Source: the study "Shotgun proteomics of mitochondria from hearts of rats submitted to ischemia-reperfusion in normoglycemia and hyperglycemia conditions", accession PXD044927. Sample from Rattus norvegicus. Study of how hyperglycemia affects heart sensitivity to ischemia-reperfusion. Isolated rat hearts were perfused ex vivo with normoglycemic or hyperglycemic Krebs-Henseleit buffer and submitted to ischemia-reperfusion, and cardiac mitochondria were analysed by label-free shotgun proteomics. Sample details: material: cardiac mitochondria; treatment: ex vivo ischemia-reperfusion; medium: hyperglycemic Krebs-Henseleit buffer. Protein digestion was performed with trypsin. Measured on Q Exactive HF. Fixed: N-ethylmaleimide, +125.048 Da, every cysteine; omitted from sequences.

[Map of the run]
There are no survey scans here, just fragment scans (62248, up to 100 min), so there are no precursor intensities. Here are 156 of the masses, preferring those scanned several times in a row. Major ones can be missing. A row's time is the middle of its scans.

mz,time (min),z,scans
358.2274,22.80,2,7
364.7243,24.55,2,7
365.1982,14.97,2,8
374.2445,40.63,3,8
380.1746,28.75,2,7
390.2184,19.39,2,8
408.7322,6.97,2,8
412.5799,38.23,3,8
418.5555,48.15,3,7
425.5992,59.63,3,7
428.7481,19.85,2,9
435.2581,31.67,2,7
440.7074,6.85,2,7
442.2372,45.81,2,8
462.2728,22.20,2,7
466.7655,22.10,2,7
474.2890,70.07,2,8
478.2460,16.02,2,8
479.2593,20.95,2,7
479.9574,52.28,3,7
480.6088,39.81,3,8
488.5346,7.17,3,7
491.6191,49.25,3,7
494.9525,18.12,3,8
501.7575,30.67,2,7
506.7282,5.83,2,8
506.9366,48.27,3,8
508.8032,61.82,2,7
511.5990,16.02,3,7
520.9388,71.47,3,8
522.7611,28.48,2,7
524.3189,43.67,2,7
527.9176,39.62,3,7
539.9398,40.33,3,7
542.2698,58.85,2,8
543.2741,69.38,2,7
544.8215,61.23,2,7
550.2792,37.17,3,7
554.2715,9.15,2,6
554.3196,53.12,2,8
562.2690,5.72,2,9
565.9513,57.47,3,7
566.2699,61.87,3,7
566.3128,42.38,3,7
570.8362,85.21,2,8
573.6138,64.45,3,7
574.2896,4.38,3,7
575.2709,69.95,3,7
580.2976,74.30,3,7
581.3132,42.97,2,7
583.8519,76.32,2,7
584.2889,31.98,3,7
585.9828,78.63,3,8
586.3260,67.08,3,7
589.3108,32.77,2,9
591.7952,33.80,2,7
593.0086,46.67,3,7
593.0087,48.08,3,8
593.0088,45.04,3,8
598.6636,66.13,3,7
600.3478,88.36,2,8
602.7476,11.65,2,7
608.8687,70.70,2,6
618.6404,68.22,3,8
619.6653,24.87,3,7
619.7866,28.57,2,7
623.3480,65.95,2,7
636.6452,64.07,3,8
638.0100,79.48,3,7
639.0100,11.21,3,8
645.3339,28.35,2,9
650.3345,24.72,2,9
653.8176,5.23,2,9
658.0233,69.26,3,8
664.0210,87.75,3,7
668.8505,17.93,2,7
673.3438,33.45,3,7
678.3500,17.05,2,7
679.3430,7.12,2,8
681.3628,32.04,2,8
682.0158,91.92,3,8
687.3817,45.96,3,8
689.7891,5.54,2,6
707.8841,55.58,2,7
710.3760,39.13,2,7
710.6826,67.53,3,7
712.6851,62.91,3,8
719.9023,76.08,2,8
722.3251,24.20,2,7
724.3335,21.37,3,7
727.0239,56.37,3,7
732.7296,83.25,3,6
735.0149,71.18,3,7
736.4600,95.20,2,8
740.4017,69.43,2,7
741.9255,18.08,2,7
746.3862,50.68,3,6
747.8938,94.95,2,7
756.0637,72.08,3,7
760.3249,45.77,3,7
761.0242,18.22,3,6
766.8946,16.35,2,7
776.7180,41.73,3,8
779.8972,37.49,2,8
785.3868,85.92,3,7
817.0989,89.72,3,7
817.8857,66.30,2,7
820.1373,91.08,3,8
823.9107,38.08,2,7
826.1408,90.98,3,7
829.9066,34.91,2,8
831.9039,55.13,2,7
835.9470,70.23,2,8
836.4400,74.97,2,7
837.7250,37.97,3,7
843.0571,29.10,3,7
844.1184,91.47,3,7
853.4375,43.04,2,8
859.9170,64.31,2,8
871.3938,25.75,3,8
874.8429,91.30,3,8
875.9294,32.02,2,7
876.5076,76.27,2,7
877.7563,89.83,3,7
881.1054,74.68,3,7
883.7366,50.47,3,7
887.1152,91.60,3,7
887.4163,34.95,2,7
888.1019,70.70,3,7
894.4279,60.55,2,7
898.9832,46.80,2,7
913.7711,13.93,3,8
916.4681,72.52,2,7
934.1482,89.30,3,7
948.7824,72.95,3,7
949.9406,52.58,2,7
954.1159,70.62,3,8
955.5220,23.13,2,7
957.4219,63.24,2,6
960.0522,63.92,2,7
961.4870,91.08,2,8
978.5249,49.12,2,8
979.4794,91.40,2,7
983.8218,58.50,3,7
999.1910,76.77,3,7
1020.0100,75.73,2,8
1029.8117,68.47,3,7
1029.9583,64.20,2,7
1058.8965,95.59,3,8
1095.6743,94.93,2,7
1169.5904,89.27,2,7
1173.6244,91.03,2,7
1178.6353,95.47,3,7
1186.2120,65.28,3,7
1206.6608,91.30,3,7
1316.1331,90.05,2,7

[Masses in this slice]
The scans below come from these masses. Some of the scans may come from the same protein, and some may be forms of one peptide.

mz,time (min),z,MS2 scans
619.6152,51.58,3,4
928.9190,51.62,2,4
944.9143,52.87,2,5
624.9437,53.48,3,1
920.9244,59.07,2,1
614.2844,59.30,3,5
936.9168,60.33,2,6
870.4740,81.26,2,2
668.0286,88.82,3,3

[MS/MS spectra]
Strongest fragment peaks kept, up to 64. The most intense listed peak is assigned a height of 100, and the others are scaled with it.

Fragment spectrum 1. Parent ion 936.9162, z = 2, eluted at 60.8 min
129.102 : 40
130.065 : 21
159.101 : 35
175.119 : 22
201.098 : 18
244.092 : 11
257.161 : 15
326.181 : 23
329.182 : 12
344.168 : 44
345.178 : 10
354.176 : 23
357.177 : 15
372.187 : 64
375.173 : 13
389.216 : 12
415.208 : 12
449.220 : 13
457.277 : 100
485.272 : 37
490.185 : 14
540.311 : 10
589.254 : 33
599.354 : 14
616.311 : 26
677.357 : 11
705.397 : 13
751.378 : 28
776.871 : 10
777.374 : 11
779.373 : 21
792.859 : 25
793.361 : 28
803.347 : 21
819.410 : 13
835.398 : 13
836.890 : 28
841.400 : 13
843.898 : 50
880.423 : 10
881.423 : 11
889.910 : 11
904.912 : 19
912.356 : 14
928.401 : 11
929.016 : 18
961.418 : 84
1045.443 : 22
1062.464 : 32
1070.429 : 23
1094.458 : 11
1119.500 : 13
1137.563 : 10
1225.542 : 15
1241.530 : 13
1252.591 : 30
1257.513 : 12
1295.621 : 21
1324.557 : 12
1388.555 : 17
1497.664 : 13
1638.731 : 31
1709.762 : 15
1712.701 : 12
Candidates, best first:
1. KGADIMYTGTVDCW(+31.99)R (prob. 0.25)
2. KGADIM(+31.99)YTGTVDCWR (prob. 0.05)
Same sequence; the site is what is uncertain.
Source protein: ADP/ATP translocase 1 (Slc25a4, Q05962), if the peptide is right
Peaks accounted for (top candidate):
175.12 → y1+ +R
1094.46 → y8+
1257.51 → y9+ +Y
1388.56 → y10+ +M
257.16 → b3+ +KGA
372.19 → b4+ +D
485.27 → b5+ +I
616.31 → b6+ +M
779.37 → b7+ +Y
880.42 → b8+ +T
1137.56 → b11+ +GTV
1252.59 → b12+ +D
354.18 → b4-H2O+
457.28 → a5+
751.38 → a7+
928.40 → prec-NH3++
244.09 → internal GAD
357.18 → internal GADI
881.42 → b8+ isotope

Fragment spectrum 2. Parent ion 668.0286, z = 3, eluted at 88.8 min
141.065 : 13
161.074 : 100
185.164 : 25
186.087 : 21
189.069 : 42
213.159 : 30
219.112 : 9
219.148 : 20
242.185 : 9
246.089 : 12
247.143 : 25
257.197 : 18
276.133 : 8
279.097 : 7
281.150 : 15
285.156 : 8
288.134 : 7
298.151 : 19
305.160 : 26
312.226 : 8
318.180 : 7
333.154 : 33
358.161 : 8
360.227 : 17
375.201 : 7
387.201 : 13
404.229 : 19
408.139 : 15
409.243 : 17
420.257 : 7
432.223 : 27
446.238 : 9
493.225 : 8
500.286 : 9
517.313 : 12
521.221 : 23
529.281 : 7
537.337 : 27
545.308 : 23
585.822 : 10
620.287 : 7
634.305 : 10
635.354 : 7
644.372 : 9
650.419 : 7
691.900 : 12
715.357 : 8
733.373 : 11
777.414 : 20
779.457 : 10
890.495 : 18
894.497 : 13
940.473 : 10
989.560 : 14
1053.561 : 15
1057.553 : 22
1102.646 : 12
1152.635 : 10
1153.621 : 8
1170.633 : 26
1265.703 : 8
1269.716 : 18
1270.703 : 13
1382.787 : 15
Candidates, best first:
1. GMGGAFVLVLYDEIKKYV (prob. 0.99)
Source protein: ADP/ATP translocase 1 (Slc25a4, Q05962)
Peaks accounted for:
281.15 → y2+ +YV
409.24 → y3+ +K
537.34 → y4+ +K
650.42 → y5+ +I
779.46 → y6+ +E
894.50 → y7+ +D
1057.55 → y8+ +Y
529.28 → y8++
1170.63 → y9+ +L
585.82 → y9++
1269.72 → y10+ +V
635.35 → y10++
1382.79 → y11+ +L
691.90 → y11++
189.07 → b2+ +GM
246.09 → b3+ +G
521.22 → b6+ +GAF
620.29 → b7+ +V
733.37 → b8+ +L
1152.64 → y9-H2O+
1153.62 → y9-NH3+
715.36 → b8-H2O+
161.07 → a2+
493.23 → a6+
185.16 → internal VL-CO
186.09 → internal GGA
213.16 → internal VL
219.11 → internal AF
219.15 → internal FV-CO
242.19 → internal IK
247.14 → internal FV
257.20 → internal KK
276.13 → internal GAF
279.10 → internal YD
312.23 → internal VLV
318.18 → internal AFV
333.15 → internal GGAF
358.16 → internal DEI
360.23 → internal FVL
375.20 → internal GAFV
408.14 → internal YDE
420.26 → internal KKY

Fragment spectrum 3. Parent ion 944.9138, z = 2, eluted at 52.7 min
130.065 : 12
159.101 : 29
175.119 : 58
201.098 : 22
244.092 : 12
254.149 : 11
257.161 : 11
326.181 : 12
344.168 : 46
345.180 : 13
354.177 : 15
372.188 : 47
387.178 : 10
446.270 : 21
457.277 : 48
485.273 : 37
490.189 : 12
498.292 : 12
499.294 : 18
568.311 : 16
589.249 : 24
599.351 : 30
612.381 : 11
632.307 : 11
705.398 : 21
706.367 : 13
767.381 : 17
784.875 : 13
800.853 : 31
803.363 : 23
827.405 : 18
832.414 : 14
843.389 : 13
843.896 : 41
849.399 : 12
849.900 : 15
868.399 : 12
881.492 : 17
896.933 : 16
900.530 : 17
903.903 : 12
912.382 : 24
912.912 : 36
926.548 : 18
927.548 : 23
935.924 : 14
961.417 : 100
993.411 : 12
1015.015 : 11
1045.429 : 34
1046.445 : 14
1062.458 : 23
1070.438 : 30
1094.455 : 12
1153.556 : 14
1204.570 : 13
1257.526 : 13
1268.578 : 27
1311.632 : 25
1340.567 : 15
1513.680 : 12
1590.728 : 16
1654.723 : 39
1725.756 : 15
Candidates, best first:
1. KGADIM(+15.99)YTGTVDCW(+31.99)R (prob. 0.65)
Source protein: ADP/ATP translocase 1 (Slc25a4, Q05962), if the peptide is right
Peaks accounted for:
175.12 → y1+ +R
993.41 → y7+
1094.46 → y8+ +T
1257.53 → y9+ +Y
257.16 → b3+ +KGA
372.19 → b4+ +D
485.27 → b5+ +I
632.31 → b6+ +M(+15.99)
1153.56 → b11+
1268.58 → b12+ +D
1340.57 → y10-CH4SO+
354.18 → b4-H2O+
568.31 → b6-CH4SO+
457.28 → a5+
912.91 → prec-CH4SO++

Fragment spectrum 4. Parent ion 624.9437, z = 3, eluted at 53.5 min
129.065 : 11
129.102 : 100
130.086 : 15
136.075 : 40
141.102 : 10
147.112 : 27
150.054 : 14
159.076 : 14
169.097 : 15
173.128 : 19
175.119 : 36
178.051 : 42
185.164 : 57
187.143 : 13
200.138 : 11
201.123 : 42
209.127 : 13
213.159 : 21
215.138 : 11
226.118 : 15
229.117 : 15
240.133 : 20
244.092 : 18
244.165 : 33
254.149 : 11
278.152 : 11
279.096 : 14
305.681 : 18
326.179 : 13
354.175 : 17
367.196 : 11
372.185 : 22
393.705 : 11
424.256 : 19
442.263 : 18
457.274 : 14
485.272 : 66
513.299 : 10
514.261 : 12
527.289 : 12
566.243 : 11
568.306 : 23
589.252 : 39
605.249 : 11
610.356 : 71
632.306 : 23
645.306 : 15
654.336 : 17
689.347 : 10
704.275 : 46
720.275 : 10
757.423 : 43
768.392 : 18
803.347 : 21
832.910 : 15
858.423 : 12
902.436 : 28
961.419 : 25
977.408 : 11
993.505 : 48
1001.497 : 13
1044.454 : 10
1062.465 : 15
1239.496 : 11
Candidates, best first: unassigned

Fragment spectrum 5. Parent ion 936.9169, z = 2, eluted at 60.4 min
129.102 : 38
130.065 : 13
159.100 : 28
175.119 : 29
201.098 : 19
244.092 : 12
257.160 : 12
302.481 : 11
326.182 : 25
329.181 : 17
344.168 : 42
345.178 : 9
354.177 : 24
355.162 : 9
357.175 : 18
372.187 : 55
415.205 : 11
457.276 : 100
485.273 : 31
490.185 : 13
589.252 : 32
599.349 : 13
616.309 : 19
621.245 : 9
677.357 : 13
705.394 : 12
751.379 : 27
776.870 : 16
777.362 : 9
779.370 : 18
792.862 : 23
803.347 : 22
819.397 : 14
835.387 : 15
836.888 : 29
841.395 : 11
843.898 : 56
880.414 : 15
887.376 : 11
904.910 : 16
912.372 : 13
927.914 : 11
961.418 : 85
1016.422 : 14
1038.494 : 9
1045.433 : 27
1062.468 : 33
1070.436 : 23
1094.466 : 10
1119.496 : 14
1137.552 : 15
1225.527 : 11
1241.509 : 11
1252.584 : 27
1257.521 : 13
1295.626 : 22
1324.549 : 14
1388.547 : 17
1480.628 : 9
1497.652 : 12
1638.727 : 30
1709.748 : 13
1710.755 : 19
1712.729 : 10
Candidates, best first:
1. KGADIMYTGTVDCW(+31.99)R (prob. 0.75)
2. KGADIM(+31.99)YTGTVDCWR (prob. 0.05)
Same sequence; the site is what is uncertain.
Source protein: ADP/ATP translocase 1 (Slc25a4, Q05962), if the peptide is right
Peaks accounted for (top candidate):
175.12 → y1+ +R
621.25 → y3+ +CW(+31.99)
1094.47 → y8+
1257.52 → y9+ +Y
1388.55 → y10+ +M
257.16 → b3+ +KGA
372.19 → b4+ +D
485.27 → b5+ +I
616.31 → b6+ +M
779.37 → b7+ +Y
880.41 → b8+ +T
1038.49 → b10+ +GT
1137.55 → b11+ +V
1252.58 → b12+ +D
1480.63 → b13+ +C
354.18 → b4-H2O+
355.16 → b4-NH3+
457.28 → a5+
751.38 → a7+
927.91 → prec-H2O++
244.09 → internal GAD
357.18 → internal GADI

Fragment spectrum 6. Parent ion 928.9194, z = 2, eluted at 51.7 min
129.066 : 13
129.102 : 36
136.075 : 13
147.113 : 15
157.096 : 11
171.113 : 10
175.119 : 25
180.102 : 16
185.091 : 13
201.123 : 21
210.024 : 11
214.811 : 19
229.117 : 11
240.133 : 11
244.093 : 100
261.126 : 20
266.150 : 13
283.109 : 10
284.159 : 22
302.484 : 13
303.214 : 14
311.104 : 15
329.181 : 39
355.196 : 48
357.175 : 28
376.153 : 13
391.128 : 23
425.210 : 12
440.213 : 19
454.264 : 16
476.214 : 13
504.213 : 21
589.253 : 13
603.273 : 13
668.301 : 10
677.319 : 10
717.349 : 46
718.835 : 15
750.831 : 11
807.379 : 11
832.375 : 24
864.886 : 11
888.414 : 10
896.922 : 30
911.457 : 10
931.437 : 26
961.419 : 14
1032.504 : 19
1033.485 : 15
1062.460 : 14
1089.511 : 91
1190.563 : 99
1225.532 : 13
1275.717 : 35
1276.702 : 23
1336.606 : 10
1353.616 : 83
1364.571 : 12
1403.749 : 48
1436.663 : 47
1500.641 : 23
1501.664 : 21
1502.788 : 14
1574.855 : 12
Candidates, best first:
1. GADIM(+15.99)YTGTVDCWRK (prob. 0.99)
Source protein: ADP/ATP translocase 1 (Slc25a4, Q05962)
Peaks accounted for:
147.11 → y1+ +K
303.21 → y2+ +R
717.35 → y4+ +CW
832.38 → y5+ +D
931.44 → y6+ +V
1032.50 → y7+ +T
1089.51 → y8+ +G
1190.56 → y9+ +T
1353.62 → y10+ +Y
677.32 → y10++
1500.64 → y11+ +M(+15.99)
750.83 → y11++
807.38 → y12++ +I
864.89 → y13++ +D
129.07 → b2+ +GA
244.09 → b3+ +D
357.18 → b4+ +I
504.21 → b5+ +M(+15.99)
129.10 → y1-H2O+
1336.61 → y10-NH3+
668.30 → y10-H2O++
1436.66 → y11-CH4SO+
718.84 → y11-CH4SO++
440.21 → b5-CH4SO+
603.27 → b6-CH4SO+
329.18 → a4+
476.21 → a5+
896.92 → prec-CH4SO++
201.12 → internal TV
229.12 → internal DI
261.13 → internal IM(+15.99)
283.11 → internal M(+15.99)Y-CO
311.10 → internal M(+15.99)Y
376.15 → internal DIM(+15.99)
136.08 → imm(Y)

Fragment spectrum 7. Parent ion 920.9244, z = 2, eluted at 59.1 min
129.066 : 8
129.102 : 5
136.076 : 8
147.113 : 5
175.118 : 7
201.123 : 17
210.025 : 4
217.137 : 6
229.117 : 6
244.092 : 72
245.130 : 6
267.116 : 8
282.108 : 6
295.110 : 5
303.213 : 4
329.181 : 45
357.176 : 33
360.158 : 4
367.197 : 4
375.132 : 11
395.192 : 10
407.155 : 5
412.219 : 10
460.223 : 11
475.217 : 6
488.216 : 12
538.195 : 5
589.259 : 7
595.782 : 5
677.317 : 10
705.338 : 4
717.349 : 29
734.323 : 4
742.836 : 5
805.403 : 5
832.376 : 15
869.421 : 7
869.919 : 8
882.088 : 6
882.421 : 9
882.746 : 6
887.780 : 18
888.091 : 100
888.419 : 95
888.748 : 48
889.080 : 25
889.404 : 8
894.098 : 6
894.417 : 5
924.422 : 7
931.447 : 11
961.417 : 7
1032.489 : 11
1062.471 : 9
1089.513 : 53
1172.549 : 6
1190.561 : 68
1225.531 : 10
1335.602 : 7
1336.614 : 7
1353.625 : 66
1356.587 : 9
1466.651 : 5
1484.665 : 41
Against scan 6, the neutral mass is about 15.99 Da lighter. The peaks in common include that scan's y4+, y5+, y6+, y7+, y8+, y9+, y10+ and y10++. Shifted by that mass, divided by the ion's charge: that scan's b5+ to 488.22, y11+ to 1484.67, y11++ to 742.84.
Candidates, best first:
1. GADIMYTGTVDCWRK (prob. 0.99)
Source protein: ADP/ATP translocase 1 (Slc25a4, Q05962)
Peaks accounted for:
147.11 → y1+ +K
303.21 → y2+ +R
717.35 → y4+ +CW
832.38 → y5+ +D
931.45 → y6+ +V
1032.49 → y7+ +T
1089.51 → y8+ +G
1190.56 → y9+ +T
595.78 → y9++
1353.63 → y10+ +Y
677.32 → y10++
1484.67 → y11+ +M
742.84 → y11++
129.07 → b2+ +GA
244.09 → b3+ +D
357.18 → b4+ +I
488.22 → b5+ +M
129.10 → y1-H2O+
1172.55 → y9-H2O+
1335.60 → y10-H2O+
1466.65 → y11-H2O+
734.32 → b7-H2O+
329.18 → a4+
460.22 → a5+
201.12 → internal TV
217.14 → internal IM-CO
229.12 → internal DI
245.13 → internal IM
267.12 → internal MY-CO
295.11 → internal MY
360.16 → internal DIM
136.08 → imm(Y)
1336.61 → y10-H2O+ isotope

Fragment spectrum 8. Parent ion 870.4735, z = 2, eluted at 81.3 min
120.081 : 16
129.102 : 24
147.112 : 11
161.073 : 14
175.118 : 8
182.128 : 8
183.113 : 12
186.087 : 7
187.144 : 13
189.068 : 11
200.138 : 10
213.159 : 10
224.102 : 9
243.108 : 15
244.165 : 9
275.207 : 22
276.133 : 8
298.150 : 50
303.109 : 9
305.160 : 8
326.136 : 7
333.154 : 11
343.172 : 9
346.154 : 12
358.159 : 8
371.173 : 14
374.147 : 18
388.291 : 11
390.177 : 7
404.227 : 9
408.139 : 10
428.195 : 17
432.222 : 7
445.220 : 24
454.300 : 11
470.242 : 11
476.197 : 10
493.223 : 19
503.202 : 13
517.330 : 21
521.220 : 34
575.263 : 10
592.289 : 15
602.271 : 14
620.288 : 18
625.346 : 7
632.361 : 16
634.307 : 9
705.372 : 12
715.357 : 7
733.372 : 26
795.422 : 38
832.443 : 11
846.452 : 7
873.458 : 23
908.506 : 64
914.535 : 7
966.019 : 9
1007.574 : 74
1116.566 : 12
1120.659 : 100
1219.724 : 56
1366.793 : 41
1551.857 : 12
Relative to scan 2, this peptide measures about 262.13 Da lighter. Shared peaks include that scan's b2+, b6+, b7+ and b8+. Shifted by that mass: that scan's y3+ to 147.11 (y1+ here), y4+ to 275.21 (y2+ here), y5+ to 388.29 (y3+ here), y6+ to 517.33 (y4+ here), y7+ to 632.36 (y5+ here).
Candidates, best first:
1. GMGGAFVLVLYDEIKK (prob. 0.99)
Source protein: ADP/ATP translocase 1 (Slc25a4, Q05962) (or a close relative)
Peaks accounted for:
147.11 → y1+ +K
275.21 → y2+ +K
388.29 → y3+ +I
517.33 → y4+ +E
632.36 → y5+ +D
795.42 → y6+ +Y
908.51 → y7+ +L
1007.57 → y8+ +V
1120.66 → y9+ +L
1219.72 → y10+ +V
1366.79 → y11+ +F
1551.86 → y14+ +GGA
189.07 → b2+ +GM
303.11 → b4+ +GG
374.15 → b5+ +A
521.22 → b6+ +F
620.29 → b7+ +V
733.37 → b8+ +L
832.44 → b9+ +V
129.10 → y1-H2O+
503.20 → b6-H2O+
602.27 → b7-H2O+
715.36 → b8-H2O+
161.07 → a2+
346.15 → a5+
493.22 → a6+
592.29 → a7+
705.37 → a8+
186.09 → internal GGA
213.16 → internal VL
276.13 → internal GAF
333.15 → internal GGAF
358.16 → internal DEI
408.14 → internal YDE
120.08 → imm(F)

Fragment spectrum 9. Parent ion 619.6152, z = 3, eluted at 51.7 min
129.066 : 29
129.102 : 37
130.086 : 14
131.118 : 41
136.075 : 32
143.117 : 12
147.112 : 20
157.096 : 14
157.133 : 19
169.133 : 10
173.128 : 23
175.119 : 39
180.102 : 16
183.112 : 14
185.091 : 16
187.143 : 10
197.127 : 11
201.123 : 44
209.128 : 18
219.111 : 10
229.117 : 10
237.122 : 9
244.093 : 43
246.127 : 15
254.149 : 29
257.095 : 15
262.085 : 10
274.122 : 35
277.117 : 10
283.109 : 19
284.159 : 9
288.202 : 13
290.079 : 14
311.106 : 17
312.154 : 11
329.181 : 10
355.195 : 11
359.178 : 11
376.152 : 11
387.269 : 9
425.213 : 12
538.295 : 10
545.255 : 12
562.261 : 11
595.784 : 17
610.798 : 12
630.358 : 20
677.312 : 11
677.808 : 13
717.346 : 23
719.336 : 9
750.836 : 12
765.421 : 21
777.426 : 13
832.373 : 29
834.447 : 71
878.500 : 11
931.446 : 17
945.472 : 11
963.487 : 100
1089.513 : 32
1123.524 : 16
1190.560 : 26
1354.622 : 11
Same neutral mass as scan 6, at another charge and at about the same time. Shared peaks include that scan's y1+, y4+, y5+, y6+, y8+, y9+, y10++ and y11++.
Candidates, best first:
1. GADIM(+15.99)YTGTVDCWRK (prob. 0.99)
Source protein: ADP/ATP translocase 1 (Slc25a4, Q05962)
Peaks accounted for:
147.11 → y1+ +K
717.35 → y4+ +CWR
359.18 → y4++
832.37 → y5+ +D
931.45 → y6+ +V
1089.51 → y8+ +GT
545.26 → y8++
1190.56 → y9+ +T
595.78 → y9++
677.31 → y10++ +Y
750.84 → y11++ +M(+15.99)
129.07 → b2+ +GA
244.09 → b3+ +D
129.10 → y1-H2O+
130.09 → y1-NH3+
376.15 → internal DIM(+15.99)
136.08 → imm(Y)
677.81 → y10++ isotope

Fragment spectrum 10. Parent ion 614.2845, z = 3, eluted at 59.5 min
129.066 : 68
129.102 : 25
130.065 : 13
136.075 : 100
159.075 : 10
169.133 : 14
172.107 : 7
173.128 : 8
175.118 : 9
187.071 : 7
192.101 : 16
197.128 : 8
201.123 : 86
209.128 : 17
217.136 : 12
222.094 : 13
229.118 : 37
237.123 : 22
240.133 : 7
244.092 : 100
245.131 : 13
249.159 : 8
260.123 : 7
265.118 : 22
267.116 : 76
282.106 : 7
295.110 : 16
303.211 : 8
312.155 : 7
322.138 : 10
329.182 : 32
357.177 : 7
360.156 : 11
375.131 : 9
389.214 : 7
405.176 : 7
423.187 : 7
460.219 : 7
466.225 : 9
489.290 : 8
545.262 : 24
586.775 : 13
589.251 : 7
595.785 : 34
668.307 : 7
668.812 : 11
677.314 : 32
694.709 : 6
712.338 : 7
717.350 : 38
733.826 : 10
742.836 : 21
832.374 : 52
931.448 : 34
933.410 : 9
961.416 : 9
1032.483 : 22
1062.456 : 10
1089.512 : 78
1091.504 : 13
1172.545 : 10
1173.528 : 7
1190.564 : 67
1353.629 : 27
Same neutral mass as scan 7, in a different charge state and at about the same time. Shared peaks include that scan's y6+, y7+, y8+, y9+, y9++, y10+, y10++ and y11++.
Candidates, best first:
1. GADIMYTGTVDCWRK (prob. 0.99)
Source protein: ADP/ATP translocase 1 (Slc25a4, Q05962)
Peaks accounted for:
303.21 → y2+ +RK
489.29 → y3+ +W
717.35 → y4+ +C
832.37 → y5+ +D
931.45 → y6+ +V
466.23 → y6++
1032.48 → y7+ +T
1089.51 → y8+ +G
545.26 → y8++
1190.56 → y9+ +T
595.79 → y9++
1353.63 → y10+ +Y
677.31 → y10++
742.84 → y11++ +M
129.07 → b2+ +GA
244.09 → b3+ +D
357.18 → b4+ +I
129.10 → y1-H2O+
1172.55 → y9-H2O+
1173.53 → y9-NH3+
586.78 → y9-H2O++
668.31 → y10-H2O++
668.81 → y10-NH3++
733.83 → y11-H2O++
329.18 → a4+
159.08 → internal TG
173.13 → internal TV-CO
187.07 → internal AD
201.12 → internal TV
217.14 → internal IM-CO
229.12 → internal DI
237.12 → internal YT-CO
245.13 → internal IM
260.12 → internal TGT
265.12 → internal YT
267.12 → internal MY-CO
295.11 → internal MY
322.14 → internal YTG
360.16 → internal DIM
423.19 → internal YTGT
136.08 → imm(Y)

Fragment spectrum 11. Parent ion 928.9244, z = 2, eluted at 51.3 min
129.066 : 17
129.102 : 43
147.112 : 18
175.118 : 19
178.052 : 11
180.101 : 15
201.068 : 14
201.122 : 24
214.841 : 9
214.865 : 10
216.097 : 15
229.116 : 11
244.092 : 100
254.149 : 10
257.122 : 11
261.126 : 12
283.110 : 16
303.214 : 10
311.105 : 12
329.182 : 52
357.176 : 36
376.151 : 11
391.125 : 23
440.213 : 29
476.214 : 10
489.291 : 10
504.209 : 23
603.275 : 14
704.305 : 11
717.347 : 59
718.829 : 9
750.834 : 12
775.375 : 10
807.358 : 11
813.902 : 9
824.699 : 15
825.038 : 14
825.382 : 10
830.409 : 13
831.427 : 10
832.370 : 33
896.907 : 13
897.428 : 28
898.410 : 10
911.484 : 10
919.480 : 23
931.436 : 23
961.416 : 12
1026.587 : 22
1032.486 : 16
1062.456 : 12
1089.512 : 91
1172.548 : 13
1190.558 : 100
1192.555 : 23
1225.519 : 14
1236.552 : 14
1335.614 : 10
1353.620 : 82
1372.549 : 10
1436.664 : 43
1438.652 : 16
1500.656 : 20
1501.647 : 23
Same precursor as scan 6 and at about the same time. Recurring here: that scan's y5+, y6+, y7+, y8+, y9+, y10+, y11+ and y11++.
Candidates, best first:
1. GADIM(+15.99)YTGTVDCWRK (prob. 0.90)
Source protein: ADP/ATP translocase 1 (Slc25a4, Q05962)
Peaks accounted for:
147.11 → y1+ +K
303.21 → y2+ +R
489.29 → y3+ +W
717.35 → y4+ +C
832.37 → y5+ +D
931.44 → y6+ +V
1032.49 → y7+ +T
1089.51 → y8+ +G
1190.56 → y9+ +T
1353.62 → y10+ +Y
1500.66 → y11+ +M(+15.99)
750.83 → y11++
129.07 → b2+ +GA
244.09 → b3+ +D
357.18 → b4+ +I
504.21 → b5+ +M(+15.99)
129.10 → y1-H2O+
1172.55 → y9-H2O+
1335.61 → y10-H2O+
1436.66 → y11-CH4SO+
718.83 → y11-CH4SO++
440.21 → b5-CH4SO+
603.28 → b6-CH4SO+
216.10 → a3+
329.18 → a4+
476.21 → a5+
201.12 → internal TV
229.12 → internal DI
261.13 → internal IM(+15.99)
283.11 → internal M(+15.99)Y-CO
311.11 → internal M(+15.99)Y
376.15 → internal DIM(+15.99)
1501.65 → y11+ isotope

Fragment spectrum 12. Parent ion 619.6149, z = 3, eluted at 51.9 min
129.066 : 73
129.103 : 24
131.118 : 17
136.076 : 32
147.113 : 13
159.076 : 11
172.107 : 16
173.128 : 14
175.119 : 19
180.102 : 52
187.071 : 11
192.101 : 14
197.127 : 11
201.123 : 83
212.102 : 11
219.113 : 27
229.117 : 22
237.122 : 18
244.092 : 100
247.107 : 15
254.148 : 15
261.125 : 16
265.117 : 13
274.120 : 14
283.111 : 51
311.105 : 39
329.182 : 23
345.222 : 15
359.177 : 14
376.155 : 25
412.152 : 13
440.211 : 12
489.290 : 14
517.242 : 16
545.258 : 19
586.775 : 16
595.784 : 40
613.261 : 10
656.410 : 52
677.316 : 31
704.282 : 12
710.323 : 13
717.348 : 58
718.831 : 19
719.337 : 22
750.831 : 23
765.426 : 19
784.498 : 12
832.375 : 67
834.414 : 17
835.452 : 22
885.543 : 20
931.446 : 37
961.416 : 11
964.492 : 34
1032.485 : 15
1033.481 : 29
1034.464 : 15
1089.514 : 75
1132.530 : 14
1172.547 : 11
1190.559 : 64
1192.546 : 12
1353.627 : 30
The same precursor as scan 9 and at about the same time. Recurring here: that scan's y5+, y6+, y8+, y8++, y9+, y9++, y10++ and y11++.
Candidates, best first:
1. GADIM(+15.99)YTGTVDCWRK (prob. 0.99)
Source protein: ADP/ATP translocase 1 (Slc25a4, Q05962)
Peaks accounted for:
147.11 → y1+ +K
489.29 → y3+ +WR
717.35 → y4+ +C
359.18 → y4++
832.38 → y5+ +D
931.45 → y6+ +V
1032.49 → y7+ +T
1089.51 → y8+ +G
545.26 → y8++
1190.56 → y9+ +T
595.78 → y9++
1353.63 → y10+ +Y
677.32 → y10++
750.83 → y11++ +M(+15.99)
129.07 → b2+ +GA
244.09 → b3+ +D
129.10 → y1-H2O+
1172.55 → y9-H2O+
586.78 → y9-H2O++
718.83 → y11-CH4SO++
440.21 → b5-CH4SO+
159.08 → internal TG
173.13 → internal TV-CO
187.07 → internal AD
201.12 → internal TV
229.12 → internal DI
237.12 → internal YT-CO
247.11 → internal YT-H2O
261.13 → internal IM(+15.99)
265.12 → internal YT
283.11 → internal M(+15.99)Y-CO
311.11 → internal M(+15.99)Y
376.16 → internal DIM(+15.99)
412.15 → internal M(+15.99)YT
136.08 → imm(Y)
719.34 → y11-CH4SO++ isotope

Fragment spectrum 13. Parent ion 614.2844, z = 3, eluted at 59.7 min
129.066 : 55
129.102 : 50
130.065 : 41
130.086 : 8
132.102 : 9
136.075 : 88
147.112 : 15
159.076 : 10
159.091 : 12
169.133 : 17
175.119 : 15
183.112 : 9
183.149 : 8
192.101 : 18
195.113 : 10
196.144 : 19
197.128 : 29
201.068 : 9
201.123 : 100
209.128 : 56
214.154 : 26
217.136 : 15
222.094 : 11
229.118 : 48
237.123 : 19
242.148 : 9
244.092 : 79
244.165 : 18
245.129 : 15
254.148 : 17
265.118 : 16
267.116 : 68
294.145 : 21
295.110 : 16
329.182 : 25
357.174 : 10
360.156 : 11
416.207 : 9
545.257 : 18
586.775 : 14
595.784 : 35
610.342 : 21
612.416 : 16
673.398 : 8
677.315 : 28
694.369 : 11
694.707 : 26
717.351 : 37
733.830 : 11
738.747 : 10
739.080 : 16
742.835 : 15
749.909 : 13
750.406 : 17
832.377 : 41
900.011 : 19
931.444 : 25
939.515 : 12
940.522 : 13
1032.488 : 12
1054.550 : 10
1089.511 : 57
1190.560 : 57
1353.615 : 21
Same precursor as scan 10 and at about the same time. Shared peaks include that scan's y7+, y8+, y8++, y9+, y9++, y10+, y10++ and y11++.
Candidates, best first:
1. GADIMYTGTVDCWRK (prob. 0.99)
Source protein: ADP/ATP translocase 1 (Slc25a4, Q05962)
Peaks accounted for:
147.11 → y1+ +K
717.35 → y4+ +CWR
832.38 → y5+ +D
931.44 → y6+ +V
1032.49 → y7+ +T
1089.51 → y8+ +G
545.26 → y8++
1190.56 → y9+ +T
595.78 → y9++
1353.62 → y10+ +Y
677.32 → y10++
742.84 → y11++ +M
129.07 → b2+ +GA
244.09 → b3+ +D
357.17 → b4+ +I
129.10 → y1-H2O+
130.09 → y1-NH3+
586.78 → y9-H2O++
733.83 → y11-H2O++
329.18 → a4+
159.08 → internal TG
183.11 → internal TV-H2O
201.12 → internal TV
229.12 → internal DI
237.12 → internal YT-CO
265.12 → internal YT
267.12 → internal MY-CO
295.11 → internal MY
360.16 → internal DIM
136.08 → imm(Y)
159.09 → imm(W)

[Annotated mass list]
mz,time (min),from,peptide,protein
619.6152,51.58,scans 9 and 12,GADIM(+15.99)YTGTVDCWRK,Slc25a4
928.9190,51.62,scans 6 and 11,GADIM(+15.99)YTGTVDCWRK,Slc25a4
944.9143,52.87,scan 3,KGADIM(+15.99)YTGTVDCW(+31.99)R (uncertain),"Slc25a4, if the peptide is right"
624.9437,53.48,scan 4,no label,-
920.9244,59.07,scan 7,GADIMYTGTVDCWRK,Slc25a4
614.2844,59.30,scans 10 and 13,GADIMYTGTVDCWRK,Slc25a4
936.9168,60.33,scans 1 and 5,KGADIMYTGTVDCW(+31.99)R (uncertain),"Slc25a4, if the peptide is right"
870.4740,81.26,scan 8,GMGGAFVLVLYDEIKK,Slc25a4 (or a close relative)
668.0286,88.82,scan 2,GMGGAFVLVLYDEIKKYV,Slc25a4

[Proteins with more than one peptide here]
- Scans 2, 6, 7, 8, 9, 10, 11, 12 and 13: 3 peptides of ADP/ATP translocase 1 (Slc25a4, Q05962). These scans cover residues 246-260 and 281-298 of its 298 residues. 1 of the peptides could also come from a close relative. Scans 1, 3 and 5 may belong here too.